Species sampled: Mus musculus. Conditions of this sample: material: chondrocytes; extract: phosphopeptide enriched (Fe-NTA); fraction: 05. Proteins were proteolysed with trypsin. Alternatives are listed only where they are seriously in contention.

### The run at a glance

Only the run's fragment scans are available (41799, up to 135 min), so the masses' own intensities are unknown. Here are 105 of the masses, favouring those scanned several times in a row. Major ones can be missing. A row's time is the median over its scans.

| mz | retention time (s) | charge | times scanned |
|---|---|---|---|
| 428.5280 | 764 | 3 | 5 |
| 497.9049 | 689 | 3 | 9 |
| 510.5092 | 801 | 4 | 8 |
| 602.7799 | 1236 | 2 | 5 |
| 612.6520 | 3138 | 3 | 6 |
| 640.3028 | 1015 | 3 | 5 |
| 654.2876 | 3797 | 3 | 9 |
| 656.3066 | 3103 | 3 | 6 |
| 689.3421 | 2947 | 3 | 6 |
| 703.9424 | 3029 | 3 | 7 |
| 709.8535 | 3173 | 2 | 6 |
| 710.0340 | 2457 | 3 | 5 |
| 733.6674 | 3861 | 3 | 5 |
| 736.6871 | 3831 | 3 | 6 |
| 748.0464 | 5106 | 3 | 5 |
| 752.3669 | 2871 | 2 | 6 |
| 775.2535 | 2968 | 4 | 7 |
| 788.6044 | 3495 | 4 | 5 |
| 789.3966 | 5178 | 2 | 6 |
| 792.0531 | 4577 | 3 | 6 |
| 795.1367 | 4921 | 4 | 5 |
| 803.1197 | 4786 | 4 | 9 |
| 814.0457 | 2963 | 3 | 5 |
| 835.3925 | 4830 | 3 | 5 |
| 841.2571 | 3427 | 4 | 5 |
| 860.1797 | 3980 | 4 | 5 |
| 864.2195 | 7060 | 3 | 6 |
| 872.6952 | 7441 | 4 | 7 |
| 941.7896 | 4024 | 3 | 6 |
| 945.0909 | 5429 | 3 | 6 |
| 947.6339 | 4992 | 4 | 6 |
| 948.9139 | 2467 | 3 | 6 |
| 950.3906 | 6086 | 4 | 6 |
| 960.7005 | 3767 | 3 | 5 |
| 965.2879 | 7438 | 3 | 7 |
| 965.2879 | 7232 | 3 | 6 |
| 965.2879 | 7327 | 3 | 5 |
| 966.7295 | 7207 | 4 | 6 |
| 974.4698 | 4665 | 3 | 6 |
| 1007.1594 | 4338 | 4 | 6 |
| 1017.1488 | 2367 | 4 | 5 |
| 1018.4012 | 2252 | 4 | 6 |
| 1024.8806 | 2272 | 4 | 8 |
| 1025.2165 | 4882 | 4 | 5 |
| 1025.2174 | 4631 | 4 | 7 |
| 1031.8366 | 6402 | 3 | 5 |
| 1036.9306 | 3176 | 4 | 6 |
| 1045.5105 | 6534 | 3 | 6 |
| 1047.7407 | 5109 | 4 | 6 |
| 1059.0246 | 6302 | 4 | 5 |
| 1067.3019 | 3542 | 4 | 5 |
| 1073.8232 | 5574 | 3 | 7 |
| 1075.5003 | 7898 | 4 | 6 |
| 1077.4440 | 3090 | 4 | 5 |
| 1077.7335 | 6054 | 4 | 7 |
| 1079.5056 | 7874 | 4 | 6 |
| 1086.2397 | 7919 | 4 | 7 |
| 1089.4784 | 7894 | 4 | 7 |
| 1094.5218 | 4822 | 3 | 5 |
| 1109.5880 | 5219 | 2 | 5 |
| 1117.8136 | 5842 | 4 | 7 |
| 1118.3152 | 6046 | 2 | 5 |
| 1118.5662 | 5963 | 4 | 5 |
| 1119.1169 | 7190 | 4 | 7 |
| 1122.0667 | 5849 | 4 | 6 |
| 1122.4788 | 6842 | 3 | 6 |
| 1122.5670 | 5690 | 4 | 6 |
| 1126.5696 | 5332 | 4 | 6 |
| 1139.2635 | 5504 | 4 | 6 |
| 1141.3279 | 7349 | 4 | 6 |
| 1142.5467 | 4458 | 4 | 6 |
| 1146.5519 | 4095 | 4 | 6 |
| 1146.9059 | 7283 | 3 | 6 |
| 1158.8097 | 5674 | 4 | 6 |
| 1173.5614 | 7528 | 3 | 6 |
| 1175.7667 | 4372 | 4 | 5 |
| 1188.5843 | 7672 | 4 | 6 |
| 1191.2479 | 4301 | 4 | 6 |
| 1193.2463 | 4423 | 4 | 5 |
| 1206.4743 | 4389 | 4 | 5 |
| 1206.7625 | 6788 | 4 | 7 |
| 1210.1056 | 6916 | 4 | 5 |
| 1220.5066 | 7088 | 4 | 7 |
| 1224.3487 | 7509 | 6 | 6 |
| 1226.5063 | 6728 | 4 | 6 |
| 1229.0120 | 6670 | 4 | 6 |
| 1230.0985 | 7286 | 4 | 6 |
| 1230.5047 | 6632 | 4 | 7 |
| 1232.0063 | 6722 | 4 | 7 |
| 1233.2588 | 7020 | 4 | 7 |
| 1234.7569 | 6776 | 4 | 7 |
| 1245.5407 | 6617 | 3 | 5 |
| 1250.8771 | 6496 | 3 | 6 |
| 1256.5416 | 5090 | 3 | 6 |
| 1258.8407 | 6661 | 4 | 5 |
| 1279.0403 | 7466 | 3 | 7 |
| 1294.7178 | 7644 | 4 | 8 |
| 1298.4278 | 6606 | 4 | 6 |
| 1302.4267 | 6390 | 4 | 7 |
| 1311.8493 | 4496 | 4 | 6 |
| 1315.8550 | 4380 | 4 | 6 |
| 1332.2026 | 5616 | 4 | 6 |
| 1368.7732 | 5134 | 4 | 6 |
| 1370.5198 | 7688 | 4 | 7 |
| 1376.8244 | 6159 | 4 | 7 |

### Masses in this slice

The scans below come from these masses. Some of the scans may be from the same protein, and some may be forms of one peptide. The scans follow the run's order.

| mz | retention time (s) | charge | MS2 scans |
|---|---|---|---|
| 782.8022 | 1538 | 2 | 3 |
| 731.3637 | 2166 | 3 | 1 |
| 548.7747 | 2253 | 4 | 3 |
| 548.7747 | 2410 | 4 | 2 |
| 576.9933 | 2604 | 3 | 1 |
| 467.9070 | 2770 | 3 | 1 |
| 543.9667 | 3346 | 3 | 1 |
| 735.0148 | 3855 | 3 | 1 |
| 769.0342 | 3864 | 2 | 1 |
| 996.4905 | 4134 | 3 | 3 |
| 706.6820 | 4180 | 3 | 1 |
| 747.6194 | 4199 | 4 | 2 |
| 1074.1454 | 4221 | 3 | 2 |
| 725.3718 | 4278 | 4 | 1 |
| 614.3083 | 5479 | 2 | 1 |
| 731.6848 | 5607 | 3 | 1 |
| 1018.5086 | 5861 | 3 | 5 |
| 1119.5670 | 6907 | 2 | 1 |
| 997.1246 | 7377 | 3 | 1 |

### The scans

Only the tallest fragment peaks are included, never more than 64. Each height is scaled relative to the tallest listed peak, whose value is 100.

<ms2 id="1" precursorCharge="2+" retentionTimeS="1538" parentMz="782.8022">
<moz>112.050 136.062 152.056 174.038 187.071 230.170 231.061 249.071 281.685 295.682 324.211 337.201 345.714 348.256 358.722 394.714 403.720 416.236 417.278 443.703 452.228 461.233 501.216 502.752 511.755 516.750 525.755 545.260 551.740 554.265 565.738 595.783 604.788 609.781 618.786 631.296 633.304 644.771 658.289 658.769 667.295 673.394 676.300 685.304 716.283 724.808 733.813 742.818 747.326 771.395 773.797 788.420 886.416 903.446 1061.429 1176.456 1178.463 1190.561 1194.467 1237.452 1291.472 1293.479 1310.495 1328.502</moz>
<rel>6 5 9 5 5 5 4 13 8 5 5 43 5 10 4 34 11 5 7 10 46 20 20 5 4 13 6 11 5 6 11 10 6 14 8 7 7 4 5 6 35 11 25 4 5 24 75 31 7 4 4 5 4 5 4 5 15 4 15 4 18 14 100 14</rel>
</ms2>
Putative peptide: [TMTpro]-RET[Phospho]DDEGEDD
Match confidence: 99%
Marked peaks:
- 231.061: y2-H2O+
- 249.071: y2+
- 452.228: b5-H3PO4++
- 501.216: b5++
- 516.750: b6-H3PO4++
- 545.260: b7-H3PO4++
- 565.738: b6++
- 609.781: b8-H3PO4++
- 658.769: b8++
- 667.295: b9-H3PO4++
- 673.394: b3-H3PO4+
- 716.283: b9++
- 733.813: p-H3PO4++
- 773.797: p-H2O++
- 788.420: b4-H3PO4+
- 903.446: b5-H3PO4+

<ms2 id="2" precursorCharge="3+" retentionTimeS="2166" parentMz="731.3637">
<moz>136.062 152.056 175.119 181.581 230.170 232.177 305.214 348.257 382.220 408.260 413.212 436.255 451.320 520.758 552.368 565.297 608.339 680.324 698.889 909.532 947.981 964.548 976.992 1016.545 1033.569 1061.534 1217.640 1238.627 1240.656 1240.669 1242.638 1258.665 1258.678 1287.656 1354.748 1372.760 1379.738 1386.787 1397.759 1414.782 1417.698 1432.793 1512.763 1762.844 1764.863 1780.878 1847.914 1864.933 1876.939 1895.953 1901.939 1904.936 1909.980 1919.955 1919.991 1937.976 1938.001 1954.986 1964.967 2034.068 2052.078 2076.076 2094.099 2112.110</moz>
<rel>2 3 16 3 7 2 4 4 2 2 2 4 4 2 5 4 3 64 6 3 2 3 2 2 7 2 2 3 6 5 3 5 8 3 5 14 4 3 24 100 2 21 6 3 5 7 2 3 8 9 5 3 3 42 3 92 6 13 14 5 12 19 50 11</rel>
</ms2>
Putative peptide: [TMTpro]-MEDPQRS[Phospho]QNK[TMTpro]DR
Match confidence: 99%
Marked peaks:
- 175.119: y1+
- 305.214: cleaved tag
- 382.220: int. PQR
- 408.260: a1+
- 436.255: b1+
- 565.297: b2+
- 680.324: b3+
- 964.548: y5+
- 1033.569: y6-H3PO4+
- 1061.534: b6+
- 1287.656: y7+
- 1414.782: y9-H3PO4+
- 1512.763: y9+
- 1919.991: b11-H3PO4+

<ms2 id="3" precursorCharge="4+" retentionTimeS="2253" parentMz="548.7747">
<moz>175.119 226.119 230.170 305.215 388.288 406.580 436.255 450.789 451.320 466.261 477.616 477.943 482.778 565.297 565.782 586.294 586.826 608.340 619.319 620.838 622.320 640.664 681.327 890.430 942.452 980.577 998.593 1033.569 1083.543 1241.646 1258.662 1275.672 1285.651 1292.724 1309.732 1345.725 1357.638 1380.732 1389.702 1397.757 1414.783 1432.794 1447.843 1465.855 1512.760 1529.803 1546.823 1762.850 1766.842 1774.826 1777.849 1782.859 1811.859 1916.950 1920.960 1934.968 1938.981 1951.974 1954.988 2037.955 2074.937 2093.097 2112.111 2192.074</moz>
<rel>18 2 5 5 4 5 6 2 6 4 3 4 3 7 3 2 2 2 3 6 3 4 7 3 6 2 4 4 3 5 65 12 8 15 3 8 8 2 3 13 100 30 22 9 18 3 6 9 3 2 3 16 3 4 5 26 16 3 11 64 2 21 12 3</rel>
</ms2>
Same neutral mass as scan 2, in a different charge state. Shared peaks include that scan's b1+, b2+, y1+ and y9+.
Putative peptide: [TMTpro]-MEDPQRS[Phospho]QNK[TMTpro]DR
Match confidence: 99%
Marked peaks:
- 175.119: y1+
- 305.215: cleaved tag
- 436.255: b1+
- 482.778: y5++
- 565.297: b2+
- 565.782: b7-H3PO4++
- 1033.569: y6-H3PO4+
- 1414.783: y9-H3PO4+
- 1512.760: y9+
- 1529.803: y10-H3PO4+
- 2192.074: p+

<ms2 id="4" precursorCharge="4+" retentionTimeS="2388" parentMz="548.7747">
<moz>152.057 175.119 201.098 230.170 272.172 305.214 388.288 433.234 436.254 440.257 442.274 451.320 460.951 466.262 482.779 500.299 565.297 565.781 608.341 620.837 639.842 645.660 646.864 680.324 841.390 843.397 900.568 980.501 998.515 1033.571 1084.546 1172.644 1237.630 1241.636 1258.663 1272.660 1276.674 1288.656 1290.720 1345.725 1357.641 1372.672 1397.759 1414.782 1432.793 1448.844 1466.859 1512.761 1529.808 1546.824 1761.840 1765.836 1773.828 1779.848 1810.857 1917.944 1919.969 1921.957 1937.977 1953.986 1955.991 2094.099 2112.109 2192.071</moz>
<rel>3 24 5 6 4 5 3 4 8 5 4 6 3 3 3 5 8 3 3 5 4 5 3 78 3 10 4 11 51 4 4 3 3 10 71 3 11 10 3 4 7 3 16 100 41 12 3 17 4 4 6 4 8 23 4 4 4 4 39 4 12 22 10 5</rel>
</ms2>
Same precursor as scan 3, but 2 min later. Recurring here: scan 3's b1+, b2+, y1+, y5++ and y9+.
Putative peptide: [TMTpro]-MEDPQRS[Phospho]QNK[TMTpro]DR
Match confidence: 99%
Marked peaks:
- 175.119: y1+
- 305.214: cleaved tag
- 436.254: b1+
- 482.779: y5++
- 565.297: b2+
- 565.781: b7-H3PO4++
- 680.324: b3+
- 1033.571: y6-H3PO4+
- 1414.782: y9-H3PO4+
- 1512.761: y9+
- 1529.808: y10-H3PO4+
- 2192.071: p+

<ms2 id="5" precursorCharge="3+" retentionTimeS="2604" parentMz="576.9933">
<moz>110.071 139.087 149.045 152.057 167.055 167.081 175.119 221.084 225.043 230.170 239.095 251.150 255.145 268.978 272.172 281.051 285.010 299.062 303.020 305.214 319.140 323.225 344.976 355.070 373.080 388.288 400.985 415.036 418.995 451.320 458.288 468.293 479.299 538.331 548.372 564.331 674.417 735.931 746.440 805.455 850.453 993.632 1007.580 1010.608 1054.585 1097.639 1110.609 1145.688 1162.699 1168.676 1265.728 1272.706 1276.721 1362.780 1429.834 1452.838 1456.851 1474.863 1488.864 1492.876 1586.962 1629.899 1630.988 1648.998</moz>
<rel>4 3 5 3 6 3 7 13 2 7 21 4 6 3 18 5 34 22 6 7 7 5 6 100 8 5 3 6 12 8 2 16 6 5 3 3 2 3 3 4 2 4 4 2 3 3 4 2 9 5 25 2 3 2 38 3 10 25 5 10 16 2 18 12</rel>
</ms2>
Putative peptide: [TMTpro]-K[TMTpro]GAQTS[Phospho]PVPR
Match confidence: 80%
Alternatives: [TMTpro]-K[TMTpro]GAQT[Phospho]SPVPR, 5%
Marked peaks for the leading candidate:
- 175.119: y1+
- 255.145: y2-NH3+
- 272.172: y2+
- 305.214: cleaved tag
- 468.293: y4+
- 993.632: b4+
- 1456.851: b9-H3PO4+

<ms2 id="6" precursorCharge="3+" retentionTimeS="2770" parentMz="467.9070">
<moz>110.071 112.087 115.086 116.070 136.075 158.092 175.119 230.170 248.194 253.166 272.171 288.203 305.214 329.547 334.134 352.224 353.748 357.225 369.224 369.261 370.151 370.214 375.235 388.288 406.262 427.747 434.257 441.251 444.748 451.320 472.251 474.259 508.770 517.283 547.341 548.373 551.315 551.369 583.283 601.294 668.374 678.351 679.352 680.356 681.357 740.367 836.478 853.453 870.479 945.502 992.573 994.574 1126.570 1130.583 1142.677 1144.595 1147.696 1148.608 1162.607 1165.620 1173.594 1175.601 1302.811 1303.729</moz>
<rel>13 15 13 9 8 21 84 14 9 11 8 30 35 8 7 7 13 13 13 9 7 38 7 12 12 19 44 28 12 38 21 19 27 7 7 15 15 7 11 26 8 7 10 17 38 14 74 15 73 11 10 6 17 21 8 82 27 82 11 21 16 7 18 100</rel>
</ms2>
Putative peptide: [TMTpro]-ELREDS[Phospho]IR
Match confidence: 99%
Marked peaks:
- 112.087: imm R-NH3
- 158.092: y1-NH3+
- 175.119: y1+
- 288.203: y2+
- 305.214: cleaved tag
- 352.224: b3++
- 357.225: y3-H3PO4+
- 406.262: a1+
- 434.257: b1+
- 472.251: y4-H3PO4+
- 474.259: b5++
- 508.770: b6-H3PO4++
- 547.341: b2+
- 601.294: y5-H3PO4+
- 870.479: y7-H3PO4+

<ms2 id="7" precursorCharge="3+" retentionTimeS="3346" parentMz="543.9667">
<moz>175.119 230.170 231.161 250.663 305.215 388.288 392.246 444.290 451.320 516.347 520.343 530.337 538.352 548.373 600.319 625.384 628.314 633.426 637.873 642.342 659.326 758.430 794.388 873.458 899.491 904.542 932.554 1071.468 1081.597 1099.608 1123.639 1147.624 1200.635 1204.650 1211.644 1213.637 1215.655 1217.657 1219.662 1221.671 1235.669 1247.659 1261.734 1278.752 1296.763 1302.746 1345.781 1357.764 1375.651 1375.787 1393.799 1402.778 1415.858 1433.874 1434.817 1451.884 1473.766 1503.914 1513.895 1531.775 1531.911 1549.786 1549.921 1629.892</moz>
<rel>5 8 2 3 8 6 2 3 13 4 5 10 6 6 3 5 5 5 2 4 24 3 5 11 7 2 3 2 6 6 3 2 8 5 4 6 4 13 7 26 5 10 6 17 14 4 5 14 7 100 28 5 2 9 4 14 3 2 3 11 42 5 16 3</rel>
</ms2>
Putative peptide: [TMTpro]-SSYTRLS[Phospho]K[TMTpro]
Match confidence: 85%
Alternatives: none of these, 15%
Marked peaks:
- 305.215: cleaved tag
- 392.246: b1+
- 451.320: y1+
- 520.343: y2-H3PO4+
- 600.319: y2-H2O+
- 633.426: y3-H3PO4+
- 642.342: b3+
- 899.491: b5+
- 1081.597: b7-H3PO4+
- 1629.892: p+

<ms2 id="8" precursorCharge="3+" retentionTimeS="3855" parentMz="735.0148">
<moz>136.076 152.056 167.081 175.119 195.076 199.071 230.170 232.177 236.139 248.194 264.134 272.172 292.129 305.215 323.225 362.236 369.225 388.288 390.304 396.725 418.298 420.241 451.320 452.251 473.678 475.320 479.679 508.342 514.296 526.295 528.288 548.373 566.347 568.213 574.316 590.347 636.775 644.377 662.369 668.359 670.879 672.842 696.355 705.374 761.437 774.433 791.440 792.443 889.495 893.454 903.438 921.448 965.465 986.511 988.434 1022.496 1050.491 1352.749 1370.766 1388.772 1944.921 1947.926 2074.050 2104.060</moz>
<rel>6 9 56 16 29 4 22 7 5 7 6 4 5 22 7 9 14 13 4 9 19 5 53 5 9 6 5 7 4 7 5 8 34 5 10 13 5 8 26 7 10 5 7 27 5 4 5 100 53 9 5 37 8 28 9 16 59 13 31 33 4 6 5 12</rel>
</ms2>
Putative peptide: [TMTpro]-GLDDSEEPS[Phospho]PPEDK[TMTpro]
Match confidence: 99%
Marked peaks:
- 305.215: cleaved tag
- 362.236: b1+
- 396.725: y4++
- 451.320: y1+
- 475.320: b2+
- 528.288: y7-H3PO4++
- 566.347: y2+
- 590.347: b3+
- 705.374: b4+
- 774.433: y4-H2O+
- 792.443: y4+
- 889.495: y5+
- 893.454: a6+
- 903.438: b6-H2O+
- 921.448: b6+
- 1022.496: a7+
- 1050.491: b7+

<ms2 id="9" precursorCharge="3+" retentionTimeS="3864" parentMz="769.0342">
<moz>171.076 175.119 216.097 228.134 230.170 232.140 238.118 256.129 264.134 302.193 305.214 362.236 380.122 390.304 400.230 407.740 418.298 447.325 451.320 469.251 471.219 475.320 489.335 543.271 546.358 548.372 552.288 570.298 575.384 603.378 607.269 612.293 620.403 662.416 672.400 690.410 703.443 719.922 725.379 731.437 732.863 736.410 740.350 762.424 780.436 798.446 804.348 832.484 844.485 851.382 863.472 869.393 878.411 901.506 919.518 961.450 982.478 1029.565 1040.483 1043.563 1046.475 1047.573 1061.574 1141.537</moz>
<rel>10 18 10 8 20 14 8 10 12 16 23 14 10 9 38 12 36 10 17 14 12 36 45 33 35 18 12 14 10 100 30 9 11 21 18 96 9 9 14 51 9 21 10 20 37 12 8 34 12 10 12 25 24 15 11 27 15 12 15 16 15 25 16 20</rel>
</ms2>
Putative peptide: [TMTpro]-LAGGQTSQPTT[Phospho]PLTS[Phospho]PQR with an M+1 precursor
Match confidence: 95%
Marked peaks:
- 175.119: y1+
- 216.097: int. SQ
- 305.214: cleaved tag
- 380.122: int. PTT[Phospho]
- 390.304: a1+
- 400.230: y3+
- 418.298: b1+
- 469.251: y4-H3PO4+
- 489.335: b2+
- 546.358: b3+
- 570.298: y5-H3PO4+
- 575.384: a4+
- 603.378: b4+
- 703.443: a5+
- 731.437: b5+
- 780.436: y7-H3PO4+
- 832.484: b6+
- 878.411: y7+
- 901.506: b7-H2O+
- 919.518: b7+
- 961.450: y8-H3PO4+
- 1029.565: b8-H2O+
- 1047.573: b8+

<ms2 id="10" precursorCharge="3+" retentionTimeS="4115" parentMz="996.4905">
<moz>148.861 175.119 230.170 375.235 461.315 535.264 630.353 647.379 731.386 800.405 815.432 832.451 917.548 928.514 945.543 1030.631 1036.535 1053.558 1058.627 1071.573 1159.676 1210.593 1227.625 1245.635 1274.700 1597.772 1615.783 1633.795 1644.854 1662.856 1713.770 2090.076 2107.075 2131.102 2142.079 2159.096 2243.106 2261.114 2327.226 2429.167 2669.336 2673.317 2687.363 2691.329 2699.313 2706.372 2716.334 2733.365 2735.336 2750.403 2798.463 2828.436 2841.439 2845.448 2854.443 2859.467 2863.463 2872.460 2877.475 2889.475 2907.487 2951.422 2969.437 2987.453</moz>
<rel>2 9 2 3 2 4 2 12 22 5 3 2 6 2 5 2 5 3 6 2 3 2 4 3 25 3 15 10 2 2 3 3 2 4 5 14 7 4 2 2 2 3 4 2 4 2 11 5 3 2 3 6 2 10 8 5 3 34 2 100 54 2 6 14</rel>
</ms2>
Putative peptide: [TMTpro]-RADANLLTDTGTESSPRS[Phospho]PVC[Carbamidomethyl]SLR
Match confidence: 70%
Alternatives: [TMTpro]-RADANLLTDTGTESS[Phospho]PRSPVC[Carbamidomethyl]SLR, 25%
Marked peaks for the leading candidate:
- 175.119: y1+
- 375.235: y3+
- 461.315: b1+
- 535.264: y4+
- 630.353: b3-NH3+
- 647.379: b3+
- 731.386: y6+
- 800.405: y7-H3PO4+
- 815.432: b5-NH3+
- 917.548: a6+
- 928.514: b6-NH3+
- 945.543: b6+
- 1030.631: a7+
- 1036.535: b17-H2O++
- 1053.558: y9-H3PO4+
- 1058.627: b7+
- 1159.676: b8+
- 1227.625: y11-H3PO4+
- 1274.700: b9+
- 1615.783: y15-H3PO4+
- 1644.854: b13-H2O+
- 1662.856: b13+
- 1713.770: y15+
- 2090.076: b17+
- 2159.096: b18-H3PO4+
- 2243.106: y21-H3PO4+
- 2429.167: y23-H3PO4+
- 2987.453: p+

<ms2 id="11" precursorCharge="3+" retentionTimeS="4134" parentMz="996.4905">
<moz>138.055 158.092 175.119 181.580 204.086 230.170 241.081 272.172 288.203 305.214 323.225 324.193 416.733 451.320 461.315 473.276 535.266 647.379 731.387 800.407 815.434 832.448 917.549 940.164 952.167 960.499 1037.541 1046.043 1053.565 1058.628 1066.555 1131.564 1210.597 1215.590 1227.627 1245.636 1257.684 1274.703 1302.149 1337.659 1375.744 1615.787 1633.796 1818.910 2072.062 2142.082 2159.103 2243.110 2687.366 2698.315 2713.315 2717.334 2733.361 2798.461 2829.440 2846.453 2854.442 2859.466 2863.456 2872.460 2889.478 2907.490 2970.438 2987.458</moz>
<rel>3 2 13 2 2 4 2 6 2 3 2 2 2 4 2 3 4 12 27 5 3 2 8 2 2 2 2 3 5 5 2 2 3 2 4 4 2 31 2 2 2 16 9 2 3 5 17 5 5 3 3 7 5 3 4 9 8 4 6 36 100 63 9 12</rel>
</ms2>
Putative peptide: [TMTpro]-RADANLLTDTGTESSPRS[Phospho]PVC[Carbamidomethyl]SLR
Match confidence: 90%
Alternatives: [TMTpro]-RADANLLTDTGTESS[Phospho]PRSPVC[Carbamidomethyl]SLR, 5%
Marked peaks for the leading candidate:
- 158.092: y1-NH3+
- 175.119: y1+
- 288.203: y2+
- 305.214: cleaved tag
- 324.193: b3++
- 416.733: b5++
- 461.315: b1+
- 473.276: b6++
- 535.266: y4+
- 647.379: b3+
- 731.387: y6+
- 800.407: y7-H3PO4+
- 815.434: b5-NH3+
- 1053.565: y9-H3PO4+
- 1058.628: b7+
- 1227.627: y11-H3PO4+
- 1257.684: b9-NH3+
- 1274.703: b9+
- 1375.744: b10+
- 1615.787: y15-H3PO4+
- 1818.910: b15-H2O+
- 2072.062: b17-H2O+
- 2159.103: b18-H3PO4+
- 2243.110: y21-H3PO4+
- 2987.458: p+

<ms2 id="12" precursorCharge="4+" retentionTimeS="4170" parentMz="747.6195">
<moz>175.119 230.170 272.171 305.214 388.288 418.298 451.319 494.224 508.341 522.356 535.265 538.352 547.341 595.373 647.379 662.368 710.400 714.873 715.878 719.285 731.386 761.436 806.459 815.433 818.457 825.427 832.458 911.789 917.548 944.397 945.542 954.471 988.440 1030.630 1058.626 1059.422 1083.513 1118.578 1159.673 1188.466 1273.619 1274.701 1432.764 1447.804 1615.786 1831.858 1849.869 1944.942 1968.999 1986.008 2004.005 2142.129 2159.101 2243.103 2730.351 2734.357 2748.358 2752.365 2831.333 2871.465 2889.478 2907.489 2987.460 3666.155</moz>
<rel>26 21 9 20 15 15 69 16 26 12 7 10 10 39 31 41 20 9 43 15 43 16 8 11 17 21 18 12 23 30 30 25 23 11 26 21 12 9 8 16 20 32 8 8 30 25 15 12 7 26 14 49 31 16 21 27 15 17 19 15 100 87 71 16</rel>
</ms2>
The same neutral mass as scan 11, in a different charge state. The peaks in common include that scan's b3+, b7+, b9+, y1+, y4+ and y6+.
Putative peptide: [TMTpro]-RADANLLTDTGTESSPRS[Phospho]PVC[Carbamidomethyl]SLR
Match confidence: 55%
Alternatives: [TMTpro]-RADANLLTDTGTESS[Phospho]PRSPVC[Carbamidomethyl]SLR, 25%; [TMTpro]-RADANLLTDTGTES[Phospho]SPRSPVC[Carbamidomethyl]SLR, 10%; none of these, 10%
Marked peaks for the leading candidate:
- 175.119: y1+
- 305.214: cleaved tag
- 535.265: y4+
- 647.379: b3+
- 731.386: y6+
- 815.433: b5-NH3+
- 832.458: b5+
- 917.548: a6+
- 945.542: b6+
- 1030.630: a7+
- 1058.626: b7+
- 1159.673: b8+
- 1274.701: b9+
- 1432.764: b11+
- 1615.786: y15-H3PO4+
- 1831.858: y17-H3PO4+
- 1944.942: y18-H3PO4+
- 2159.101: b18-H3PO4+
- 2243.103: y21-H3PO4+
- 2987.460: p+

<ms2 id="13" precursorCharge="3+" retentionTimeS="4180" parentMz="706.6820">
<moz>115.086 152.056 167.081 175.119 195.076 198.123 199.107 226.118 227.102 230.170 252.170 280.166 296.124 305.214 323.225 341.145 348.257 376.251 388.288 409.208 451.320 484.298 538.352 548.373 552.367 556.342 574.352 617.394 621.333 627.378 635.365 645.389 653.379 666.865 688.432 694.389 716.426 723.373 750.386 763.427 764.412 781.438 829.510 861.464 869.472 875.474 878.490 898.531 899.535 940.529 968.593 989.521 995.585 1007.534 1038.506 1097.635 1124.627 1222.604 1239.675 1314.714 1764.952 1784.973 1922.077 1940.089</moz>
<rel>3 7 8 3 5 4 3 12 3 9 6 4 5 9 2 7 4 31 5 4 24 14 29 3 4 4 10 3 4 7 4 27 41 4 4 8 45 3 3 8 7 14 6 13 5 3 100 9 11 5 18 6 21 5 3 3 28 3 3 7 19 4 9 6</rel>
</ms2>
Putative peptide: [TMTpro]-RVS[Phospho]QNS[Phospho]LGEMTK[TMTpro]
Match confidence: 90%
Marked peaks:
- 305.214: cleaved tag
- 451.320: y1+
- 552.367: y2+
- 869.472: y5+
- 1038.506: b6-H3PO4+

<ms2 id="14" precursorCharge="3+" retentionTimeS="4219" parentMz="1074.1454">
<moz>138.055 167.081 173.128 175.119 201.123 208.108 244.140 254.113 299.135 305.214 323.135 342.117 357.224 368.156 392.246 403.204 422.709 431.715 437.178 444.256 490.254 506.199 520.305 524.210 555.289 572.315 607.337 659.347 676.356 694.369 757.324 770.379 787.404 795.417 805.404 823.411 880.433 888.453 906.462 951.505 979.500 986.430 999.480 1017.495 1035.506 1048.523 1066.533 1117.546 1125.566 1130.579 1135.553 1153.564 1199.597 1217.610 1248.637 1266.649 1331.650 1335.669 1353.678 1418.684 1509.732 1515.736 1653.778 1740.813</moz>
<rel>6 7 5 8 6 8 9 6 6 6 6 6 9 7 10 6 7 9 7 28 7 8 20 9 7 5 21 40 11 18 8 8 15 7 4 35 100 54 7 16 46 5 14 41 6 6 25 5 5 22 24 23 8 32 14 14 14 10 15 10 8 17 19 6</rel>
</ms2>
Putative peptide: [TMTpro]-SQSSEGVSSLSSS[Phospho]PSNSLETQSQSLS[Phospho]R
Match confidence: 85%
Alternatives: [TMTpro]-SQSSEGVSSLSS[Phospho]SPSNSLETQSQSLS[Phospho]R, 10%
Marked peaks for the leading candidate:
- 173.128: int. SL-CO
- 175.119: y1+
- 201.123: int. SL
- 244.140: y2-H3PO4+
- 299.135: int. PSN
- 305.214: cleaved tag
- 342.117: y2+
- 357.224: y3-H3PO4+
- 392.246: b1+
- 444.256: y4-H3PO4+
- 520.305: b2+
- 572.315: y5-H3PO4+
- 607.337: b3+
- 659.347: y6-H3PO4+
- 676.356: b4-H2O+
- 694.369: b4+
- 757.324: y6+
- 787.404: y7-H3PO4+
- 795.417: a5+
- 805.404: b5-H2O+
- 823.411: b5+
- 880.433: b6+
- 888.453: y8-H3PO4+
- 951.505: a7+
- 979.500: b7+
- 986.430: y8+
- 1017.495: y9-H3PO4+
- 1048.523: b8-H2O+
- 1066.533: b8+
- 1125.566: a9+
- 1130.579: y10-H3PO4+
- 1135.553: b9-H2O+
- 1153.564: b9+
- 1217.610: y11-H3PO4+
- 1248.637: b10-H2O+
- 1266.649: b10+
- 1331.650: y12-H3PO4+
- 1335.669: b11-H2O+
- 1353.678: b11+
- 1418.684: y13-H3PO4+
- 1509.732: b13-H3PO4+
- 1515.736: y14-H3PO4+

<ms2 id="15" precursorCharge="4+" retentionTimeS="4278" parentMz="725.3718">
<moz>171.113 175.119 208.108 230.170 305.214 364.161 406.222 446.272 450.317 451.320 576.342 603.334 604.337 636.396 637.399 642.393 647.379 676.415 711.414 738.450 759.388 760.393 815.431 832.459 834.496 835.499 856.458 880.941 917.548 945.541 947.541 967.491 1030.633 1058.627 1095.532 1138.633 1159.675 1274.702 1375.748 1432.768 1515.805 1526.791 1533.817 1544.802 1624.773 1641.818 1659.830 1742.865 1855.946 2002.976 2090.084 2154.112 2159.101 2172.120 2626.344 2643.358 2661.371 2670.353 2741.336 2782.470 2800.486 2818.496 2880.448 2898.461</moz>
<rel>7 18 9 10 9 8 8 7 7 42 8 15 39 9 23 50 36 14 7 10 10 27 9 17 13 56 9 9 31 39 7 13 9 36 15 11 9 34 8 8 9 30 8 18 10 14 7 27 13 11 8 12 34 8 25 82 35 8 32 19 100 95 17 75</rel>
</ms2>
Compared with scan 11, this peptide measures about 88.99 Da lighter. Shared peaks include scan 11's b3+, b7+, b9+, b10+ and y1+.
Putative peptide: [TMTpro]-RADANLLTDTGTESSPRSPVC[Trioxidation]SLR
Match confidence: 75%
Alternatives: none of these, 25%
Marked peaks:
- 175.119: y1+
- 305.214: cleaved tag
- 647.379: b3+
- 815.431: b5-NH3+
- 832.459: b5+
- 917.548: a6+
- 945.541: b6+
- 967.491: b16++
- 1030.633: a7+
- 1058.627: b7+
- 1159.675: b8+
- 1274.702: b9+
- 1375.748: b10+
- 1432.768: b11+
- 1515.805: b12-H2O+
- 1533.817: b12+
- 2090.084: b17+
- 2159.101: b18-H2O+
- 2898.461: p+

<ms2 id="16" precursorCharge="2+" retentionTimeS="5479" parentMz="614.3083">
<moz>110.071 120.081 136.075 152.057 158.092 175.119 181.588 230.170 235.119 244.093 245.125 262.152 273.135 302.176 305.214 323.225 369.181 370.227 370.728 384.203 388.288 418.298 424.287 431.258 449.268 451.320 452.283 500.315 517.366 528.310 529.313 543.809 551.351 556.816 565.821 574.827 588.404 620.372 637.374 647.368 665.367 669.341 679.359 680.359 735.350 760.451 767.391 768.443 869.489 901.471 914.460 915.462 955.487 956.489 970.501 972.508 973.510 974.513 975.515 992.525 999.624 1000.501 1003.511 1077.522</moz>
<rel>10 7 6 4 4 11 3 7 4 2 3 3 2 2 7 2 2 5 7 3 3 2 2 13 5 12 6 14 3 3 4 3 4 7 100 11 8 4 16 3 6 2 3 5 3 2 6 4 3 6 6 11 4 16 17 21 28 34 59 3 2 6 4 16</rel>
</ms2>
Putative peptide: [TMTpro]-FVS[Phospho]FTSR
Match confidence: 80%
Alternatives: [TMTpro]-FVSFT[Phospho]SR, 10%
Marked peaks for the leading candidate:
- 120.081: imm F
- 158.092: y1-NH3+
- 175.119: y1+
- 245.125: y2-NH3+
- 262.152: y2+
- 305.214: cleaved tag
- 424.287: a1+
- 452.283: b1+
- 551.351: b2+
- 620.372: b3-H3PO4+

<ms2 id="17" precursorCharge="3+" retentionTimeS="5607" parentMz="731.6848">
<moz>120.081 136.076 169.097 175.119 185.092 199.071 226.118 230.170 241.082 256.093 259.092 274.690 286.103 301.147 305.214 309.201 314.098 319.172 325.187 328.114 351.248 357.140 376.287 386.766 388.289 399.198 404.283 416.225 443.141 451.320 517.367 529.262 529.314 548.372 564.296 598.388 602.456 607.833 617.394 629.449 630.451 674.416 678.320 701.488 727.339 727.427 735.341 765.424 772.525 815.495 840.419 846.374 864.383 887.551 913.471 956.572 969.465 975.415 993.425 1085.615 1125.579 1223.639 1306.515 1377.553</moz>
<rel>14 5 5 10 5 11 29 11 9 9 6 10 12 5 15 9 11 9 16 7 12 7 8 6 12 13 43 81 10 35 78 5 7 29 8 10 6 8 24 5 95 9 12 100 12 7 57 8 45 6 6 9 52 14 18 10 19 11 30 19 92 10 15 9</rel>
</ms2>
Putative peptide: [TMTpro]-VLLAGGAS[Phospho]S[Phospho]GAGDTRPGSR
Match confidence: 35%
Alternatives: [TMTpro]-VLLAGGAS[Phospho]SGAGDT[Phospho]RPGSR, 30%; [TMTpro]-VLLAGGASS[Phospho]GAGDT[Phospho]RPGSR, 25%
Marked peaks for the leading candidate:
- 175.119: y1+
- 305.214: cleaved tag
- 319.172: y3+
- 376.287: a1+
- 399.198: y4-NH3+
- 404.283: b1+
- 416.225: y4+
- 517.367: b2+
- 602.456: a3+
- 630.451: b3+
- 701.488: b4+
- 840.419: b15-H3PO4++

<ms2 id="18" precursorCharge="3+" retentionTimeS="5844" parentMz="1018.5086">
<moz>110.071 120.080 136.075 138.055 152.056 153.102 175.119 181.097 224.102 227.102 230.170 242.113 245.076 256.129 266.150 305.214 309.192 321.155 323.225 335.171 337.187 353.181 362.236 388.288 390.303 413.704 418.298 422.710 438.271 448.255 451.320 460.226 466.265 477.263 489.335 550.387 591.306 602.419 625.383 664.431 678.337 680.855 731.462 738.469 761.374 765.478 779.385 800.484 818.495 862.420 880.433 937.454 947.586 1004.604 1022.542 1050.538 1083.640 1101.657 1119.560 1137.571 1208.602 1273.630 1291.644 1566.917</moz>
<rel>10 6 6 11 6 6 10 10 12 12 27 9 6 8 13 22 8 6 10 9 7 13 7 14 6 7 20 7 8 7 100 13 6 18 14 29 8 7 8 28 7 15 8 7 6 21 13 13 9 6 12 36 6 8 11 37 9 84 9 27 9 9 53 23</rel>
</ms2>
Putative peptide: [TMTpro]-GDGGSTTGLSAT[Phospho]PPASLPGS[Phospho]LTNVK[TMTpro]
Match confidence: 90%
Alternatives: [TMTpro]-GDGGSTTGLSATPPAS[Phospho]LPGS[Phospho]LTNVK[TMTpro], 5%
Marked peaks for the leading candidate:
- 256.129: int. PAS
- 266.150: int. PPA
- 305.214: cleaved tag
- 353.181: int. PPAS
- 362.236: b1+
- 451.320: y1+
- 466.265: int. PPASL
- 477.263: b2+
- 550.387: y2+
- 591.306: b4+
- 664.431: y3+
- 678.337: b5+
- 761.374: b6-H2O+
- 765.478: y4+
- 779.385: b6+
- 862.420: b7-H2O+
- 880.433: b7+
- 937.454: b8+
- 947.586: y6-H3PO4+
- 1004.604: y7-H3PO4+
- 1022.542: a9+
- 1050.538: b9+
- 1101.657: y8-H3PO4+
- 1119.560: b10-H2O+
- 1137.571: b10+
- 1208.602: b11+
- 1291.644: b12-H3PO4+
- 1566.917: y13-H3PO4+

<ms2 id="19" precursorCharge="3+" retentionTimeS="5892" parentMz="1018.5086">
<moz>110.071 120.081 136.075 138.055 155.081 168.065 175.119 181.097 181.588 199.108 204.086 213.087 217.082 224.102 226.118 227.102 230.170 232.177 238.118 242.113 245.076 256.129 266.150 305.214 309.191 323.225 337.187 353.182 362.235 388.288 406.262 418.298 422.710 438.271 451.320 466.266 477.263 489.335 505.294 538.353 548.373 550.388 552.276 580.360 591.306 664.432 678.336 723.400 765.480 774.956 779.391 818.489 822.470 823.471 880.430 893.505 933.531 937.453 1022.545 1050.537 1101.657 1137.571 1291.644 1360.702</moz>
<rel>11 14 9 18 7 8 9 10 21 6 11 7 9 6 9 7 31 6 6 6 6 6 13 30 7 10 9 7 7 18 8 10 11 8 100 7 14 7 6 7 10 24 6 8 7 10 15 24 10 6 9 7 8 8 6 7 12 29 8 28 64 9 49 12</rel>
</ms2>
The same precursor as scan 18. The peaks in common include scan 18's b7+, b8+, b9+, b10+, y1+, y2+, y3+ and y4+.
Putative peptide: [TMTpro]-GDGGSTTGLSAT[Phospho]PPASLPGS[Phospho]LTNVK[TMTpro]
Match confidence: 80%
Alternatives: [TMTpro]-GDGGSTTGLSATPPAS[Phospho]LPGS[Phospho]LTNVK[TMTpro], 15%
Marked peaks for the leading candidate:
- 155.081: int. PG
- 238.118: int. PAS-H2O
- 256.129: int. PAS
- 266.150: int. PPA
- 305.214: cleaved tag
- 353.182: int. PPAS
- 362.235: b1+
- 451.320: y1+
- 466.266: int. PPASL
- 477.263: b2+
- 550.388: y2+
- 591.306: b4+
- 664.432: y3+
- 678.336: b5+
- 765.480: y4+
- 779.391: b6+
- 880.430: b7+
- 937.453: b8+
- 1022.545: a9+
- 1050.537: b9+
- 1101.657: y8-H3PO4+
- 1137.571: b10+
- 1291.644: b12-H3PO4+

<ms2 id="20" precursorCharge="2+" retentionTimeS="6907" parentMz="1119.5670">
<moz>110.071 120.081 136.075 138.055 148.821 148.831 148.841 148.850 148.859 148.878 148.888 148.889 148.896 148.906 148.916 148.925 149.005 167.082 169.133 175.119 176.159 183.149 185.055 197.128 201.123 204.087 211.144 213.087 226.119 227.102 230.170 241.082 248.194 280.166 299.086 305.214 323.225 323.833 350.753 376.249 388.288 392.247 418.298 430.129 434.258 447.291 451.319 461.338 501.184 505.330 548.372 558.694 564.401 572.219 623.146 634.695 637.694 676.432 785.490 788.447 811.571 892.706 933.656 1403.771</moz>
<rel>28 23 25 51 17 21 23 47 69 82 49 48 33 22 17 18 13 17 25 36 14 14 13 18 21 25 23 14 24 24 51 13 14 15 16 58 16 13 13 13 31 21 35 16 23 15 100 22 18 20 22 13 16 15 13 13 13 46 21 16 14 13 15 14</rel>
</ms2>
Putative peptide: no confident match

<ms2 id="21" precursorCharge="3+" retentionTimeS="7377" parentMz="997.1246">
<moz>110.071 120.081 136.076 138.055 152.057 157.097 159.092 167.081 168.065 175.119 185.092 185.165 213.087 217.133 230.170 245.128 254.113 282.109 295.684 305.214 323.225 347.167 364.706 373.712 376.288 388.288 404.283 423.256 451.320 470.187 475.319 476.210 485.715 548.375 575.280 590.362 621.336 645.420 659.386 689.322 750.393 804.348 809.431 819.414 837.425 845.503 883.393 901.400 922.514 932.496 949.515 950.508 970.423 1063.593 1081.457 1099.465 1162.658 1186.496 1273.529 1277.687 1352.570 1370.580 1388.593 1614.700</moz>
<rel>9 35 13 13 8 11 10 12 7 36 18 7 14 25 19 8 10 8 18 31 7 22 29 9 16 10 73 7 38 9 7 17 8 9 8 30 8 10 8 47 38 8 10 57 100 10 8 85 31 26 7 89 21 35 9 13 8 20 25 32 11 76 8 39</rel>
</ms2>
Putative peptide: [TMTpro]-VWC[Carbamidomethyl]SIIVDPFPSSES[Phospho]PDNVEGDR
Match confidence: 99%
Marked peaks:
- 120.081: imm F
- 157.097: int. PS-CO
- 159.092: imm W
- 167.081: int. PS-H2O
- 175.119: y1+
- 185.092: int. PS
- 213.087: int. DP
- 217.133: int. PF-CO
- 245.128: int. PF
- 305.214: cleaved tag
- 347.167: y3+
- 376.288: a1+
- 404.283: b1+
- 476.210: y4+
- 485.715: y9-H3PO4++
- 575.280: y5+
- 590.362: b2+
- 689.322: y6+
- 750.393: b3+
- 804.348: y7+
- 809.431: a4+
- 819.414: b4-H2O+
- 837.425: b4+
- 883.393: y8-H2O+
- 901.400: y8+
- 922.514: a5+
- 932.496: b5-H2O+
- 950.508: b5+
- 970.423: y9-H3PO4+
- 1063.593: b6+
- 1099.465: y10-H3PO4+
- 1162.658: b7+
- 1186.496: y11-H3PO4+
- 1273.529: y12-H3PO4+
- 1277.687: b8+
- 1370.580: y13-H3PO4+
- 1614.700: y15-H3PO4+

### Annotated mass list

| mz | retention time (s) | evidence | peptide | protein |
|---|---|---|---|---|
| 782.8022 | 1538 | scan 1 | [TMTpro]-RET[Phospho]DDEGEDD | Anp32b |
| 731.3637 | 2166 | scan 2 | [TMTpro]-MEDPQRS[Phospho]QNK[TMTpro]DR | Ngef |
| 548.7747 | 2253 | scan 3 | [TMTpro]-MEDPQRS[Phospho]QNK[TMTpro]DR | Ngef |
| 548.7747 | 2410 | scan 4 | [TMTpro]-MEDPQRS[Phospho]QNK[TMTpro]DR | Ngef |
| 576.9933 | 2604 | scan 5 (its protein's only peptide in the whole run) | [TMTpro]-K[TMTpro]GAQTS[Phospho]PVPR (site uncertain) | Znf423 (rests on one peptide) |
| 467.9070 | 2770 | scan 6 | [TMTpro]-ELREDS[Phospho]IR | Npr3 |
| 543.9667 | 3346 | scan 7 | [TMTpro]-SSYTRLS[Phospho]K[TMTpro] | Kidins220 |
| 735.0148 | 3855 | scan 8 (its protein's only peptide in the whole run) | [TMTpro]-GLDDSEEPS[Phospho]PPEDK[TMTpro] | Prkd3 (rests on one peptide) |
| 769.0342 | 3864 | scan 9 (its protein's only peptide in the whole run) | [TMTpro]-LAGGQTSQPTT[Phospho]PLTS[Phospho]PQR with an M+1 precursor | Ube4b (rests on one peptide) |
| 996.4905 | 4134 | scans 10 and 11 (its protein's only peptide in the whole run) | [TMTpro]-RADANLLTDTGTESSPRS[Phospho]PVC[Carbamidomethyl]SLR (site uncertain) | Exosc5 (rests on one peptide) |
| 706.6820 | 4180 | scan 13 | [TMTpro]-RVS[Phospho]QNS[Phospho]LGEMTK[TMTpro] | Kidins220 |
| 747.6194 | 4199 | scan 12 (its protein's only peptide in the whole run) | [TMTpro]-RADANLLTDTGTESSPRS[Phospho]PVC[Carbamidomethyl]SLR (site uncertain) | Exosc5 (rests on one peptide) |
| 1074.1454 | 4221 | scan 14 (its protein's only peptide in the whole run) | [TMTpro]-SQSSEGVSSLSSS[Phospho]PSNSLETQSQSLS[Phospho]R (site uncertain) | Ube4b (rests on one peptide) |
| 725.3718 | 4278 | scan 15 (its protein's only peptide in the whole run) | [TMTpro]-RADANLLTDTGTESSPRSPVC[Trioxidation]SLR (uncertain) | Exosc5, if the peptide is right (rests on one peptide) |
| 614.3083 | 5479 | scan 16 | [TMTpro]-FVS[Phospho]FTSR (site uncertain) | Ngef |
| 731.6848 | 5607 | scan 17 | [TMTpro]-VLLAGGAS[Phospho]S[Phospho]GAGDTRPGSR (site uncertain) | Npr3 |
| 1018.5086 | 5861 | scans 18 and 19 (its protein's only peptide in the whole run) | [TMTpro]-GDGGSTTGLSAT[Phospho]PPASLPGS[Phospho]LTNVK[TMTpro] (site uncertain) | Braf (rests on one peptide) |
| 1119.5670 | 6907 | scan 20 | unassigned | - |
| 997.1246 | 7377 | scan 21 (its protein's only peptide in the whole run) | [TMTpro]-VWC[Carbamidomethyl]SIIVDPFPSSES[Phospho]PDNVEGDR | Nbr1 (rests on one peptide) |

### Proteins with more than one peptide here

- Scans 2, 3, 4 and 16: 2 peptides of Ephexin-1 (Ngef, Q8CHT1). These scans cover residues 604-610 and 690-701 of its 710 residues.
- Scans 6 and 17: 2 peptides of Atrial natriuretic peptide receptor 3 (Npr3, P70180). These scans cover residues 18-36 and 523-530 of its 536 residues.
- Scans 7 and 13: 2 peptides of Kinase D-interacting substrate of 220 kDa (Kidins220, E9Q9B7). These scans cover residues 880-891 and 1763-1770 of its 1793 residues.
- Scans 9 and 14: 2 peptides of Ubiquitin conjugation factor E4 B (Ube4b, Q9ES00). These scans cover residues 17-34 and 76-102 of its 1173 residues.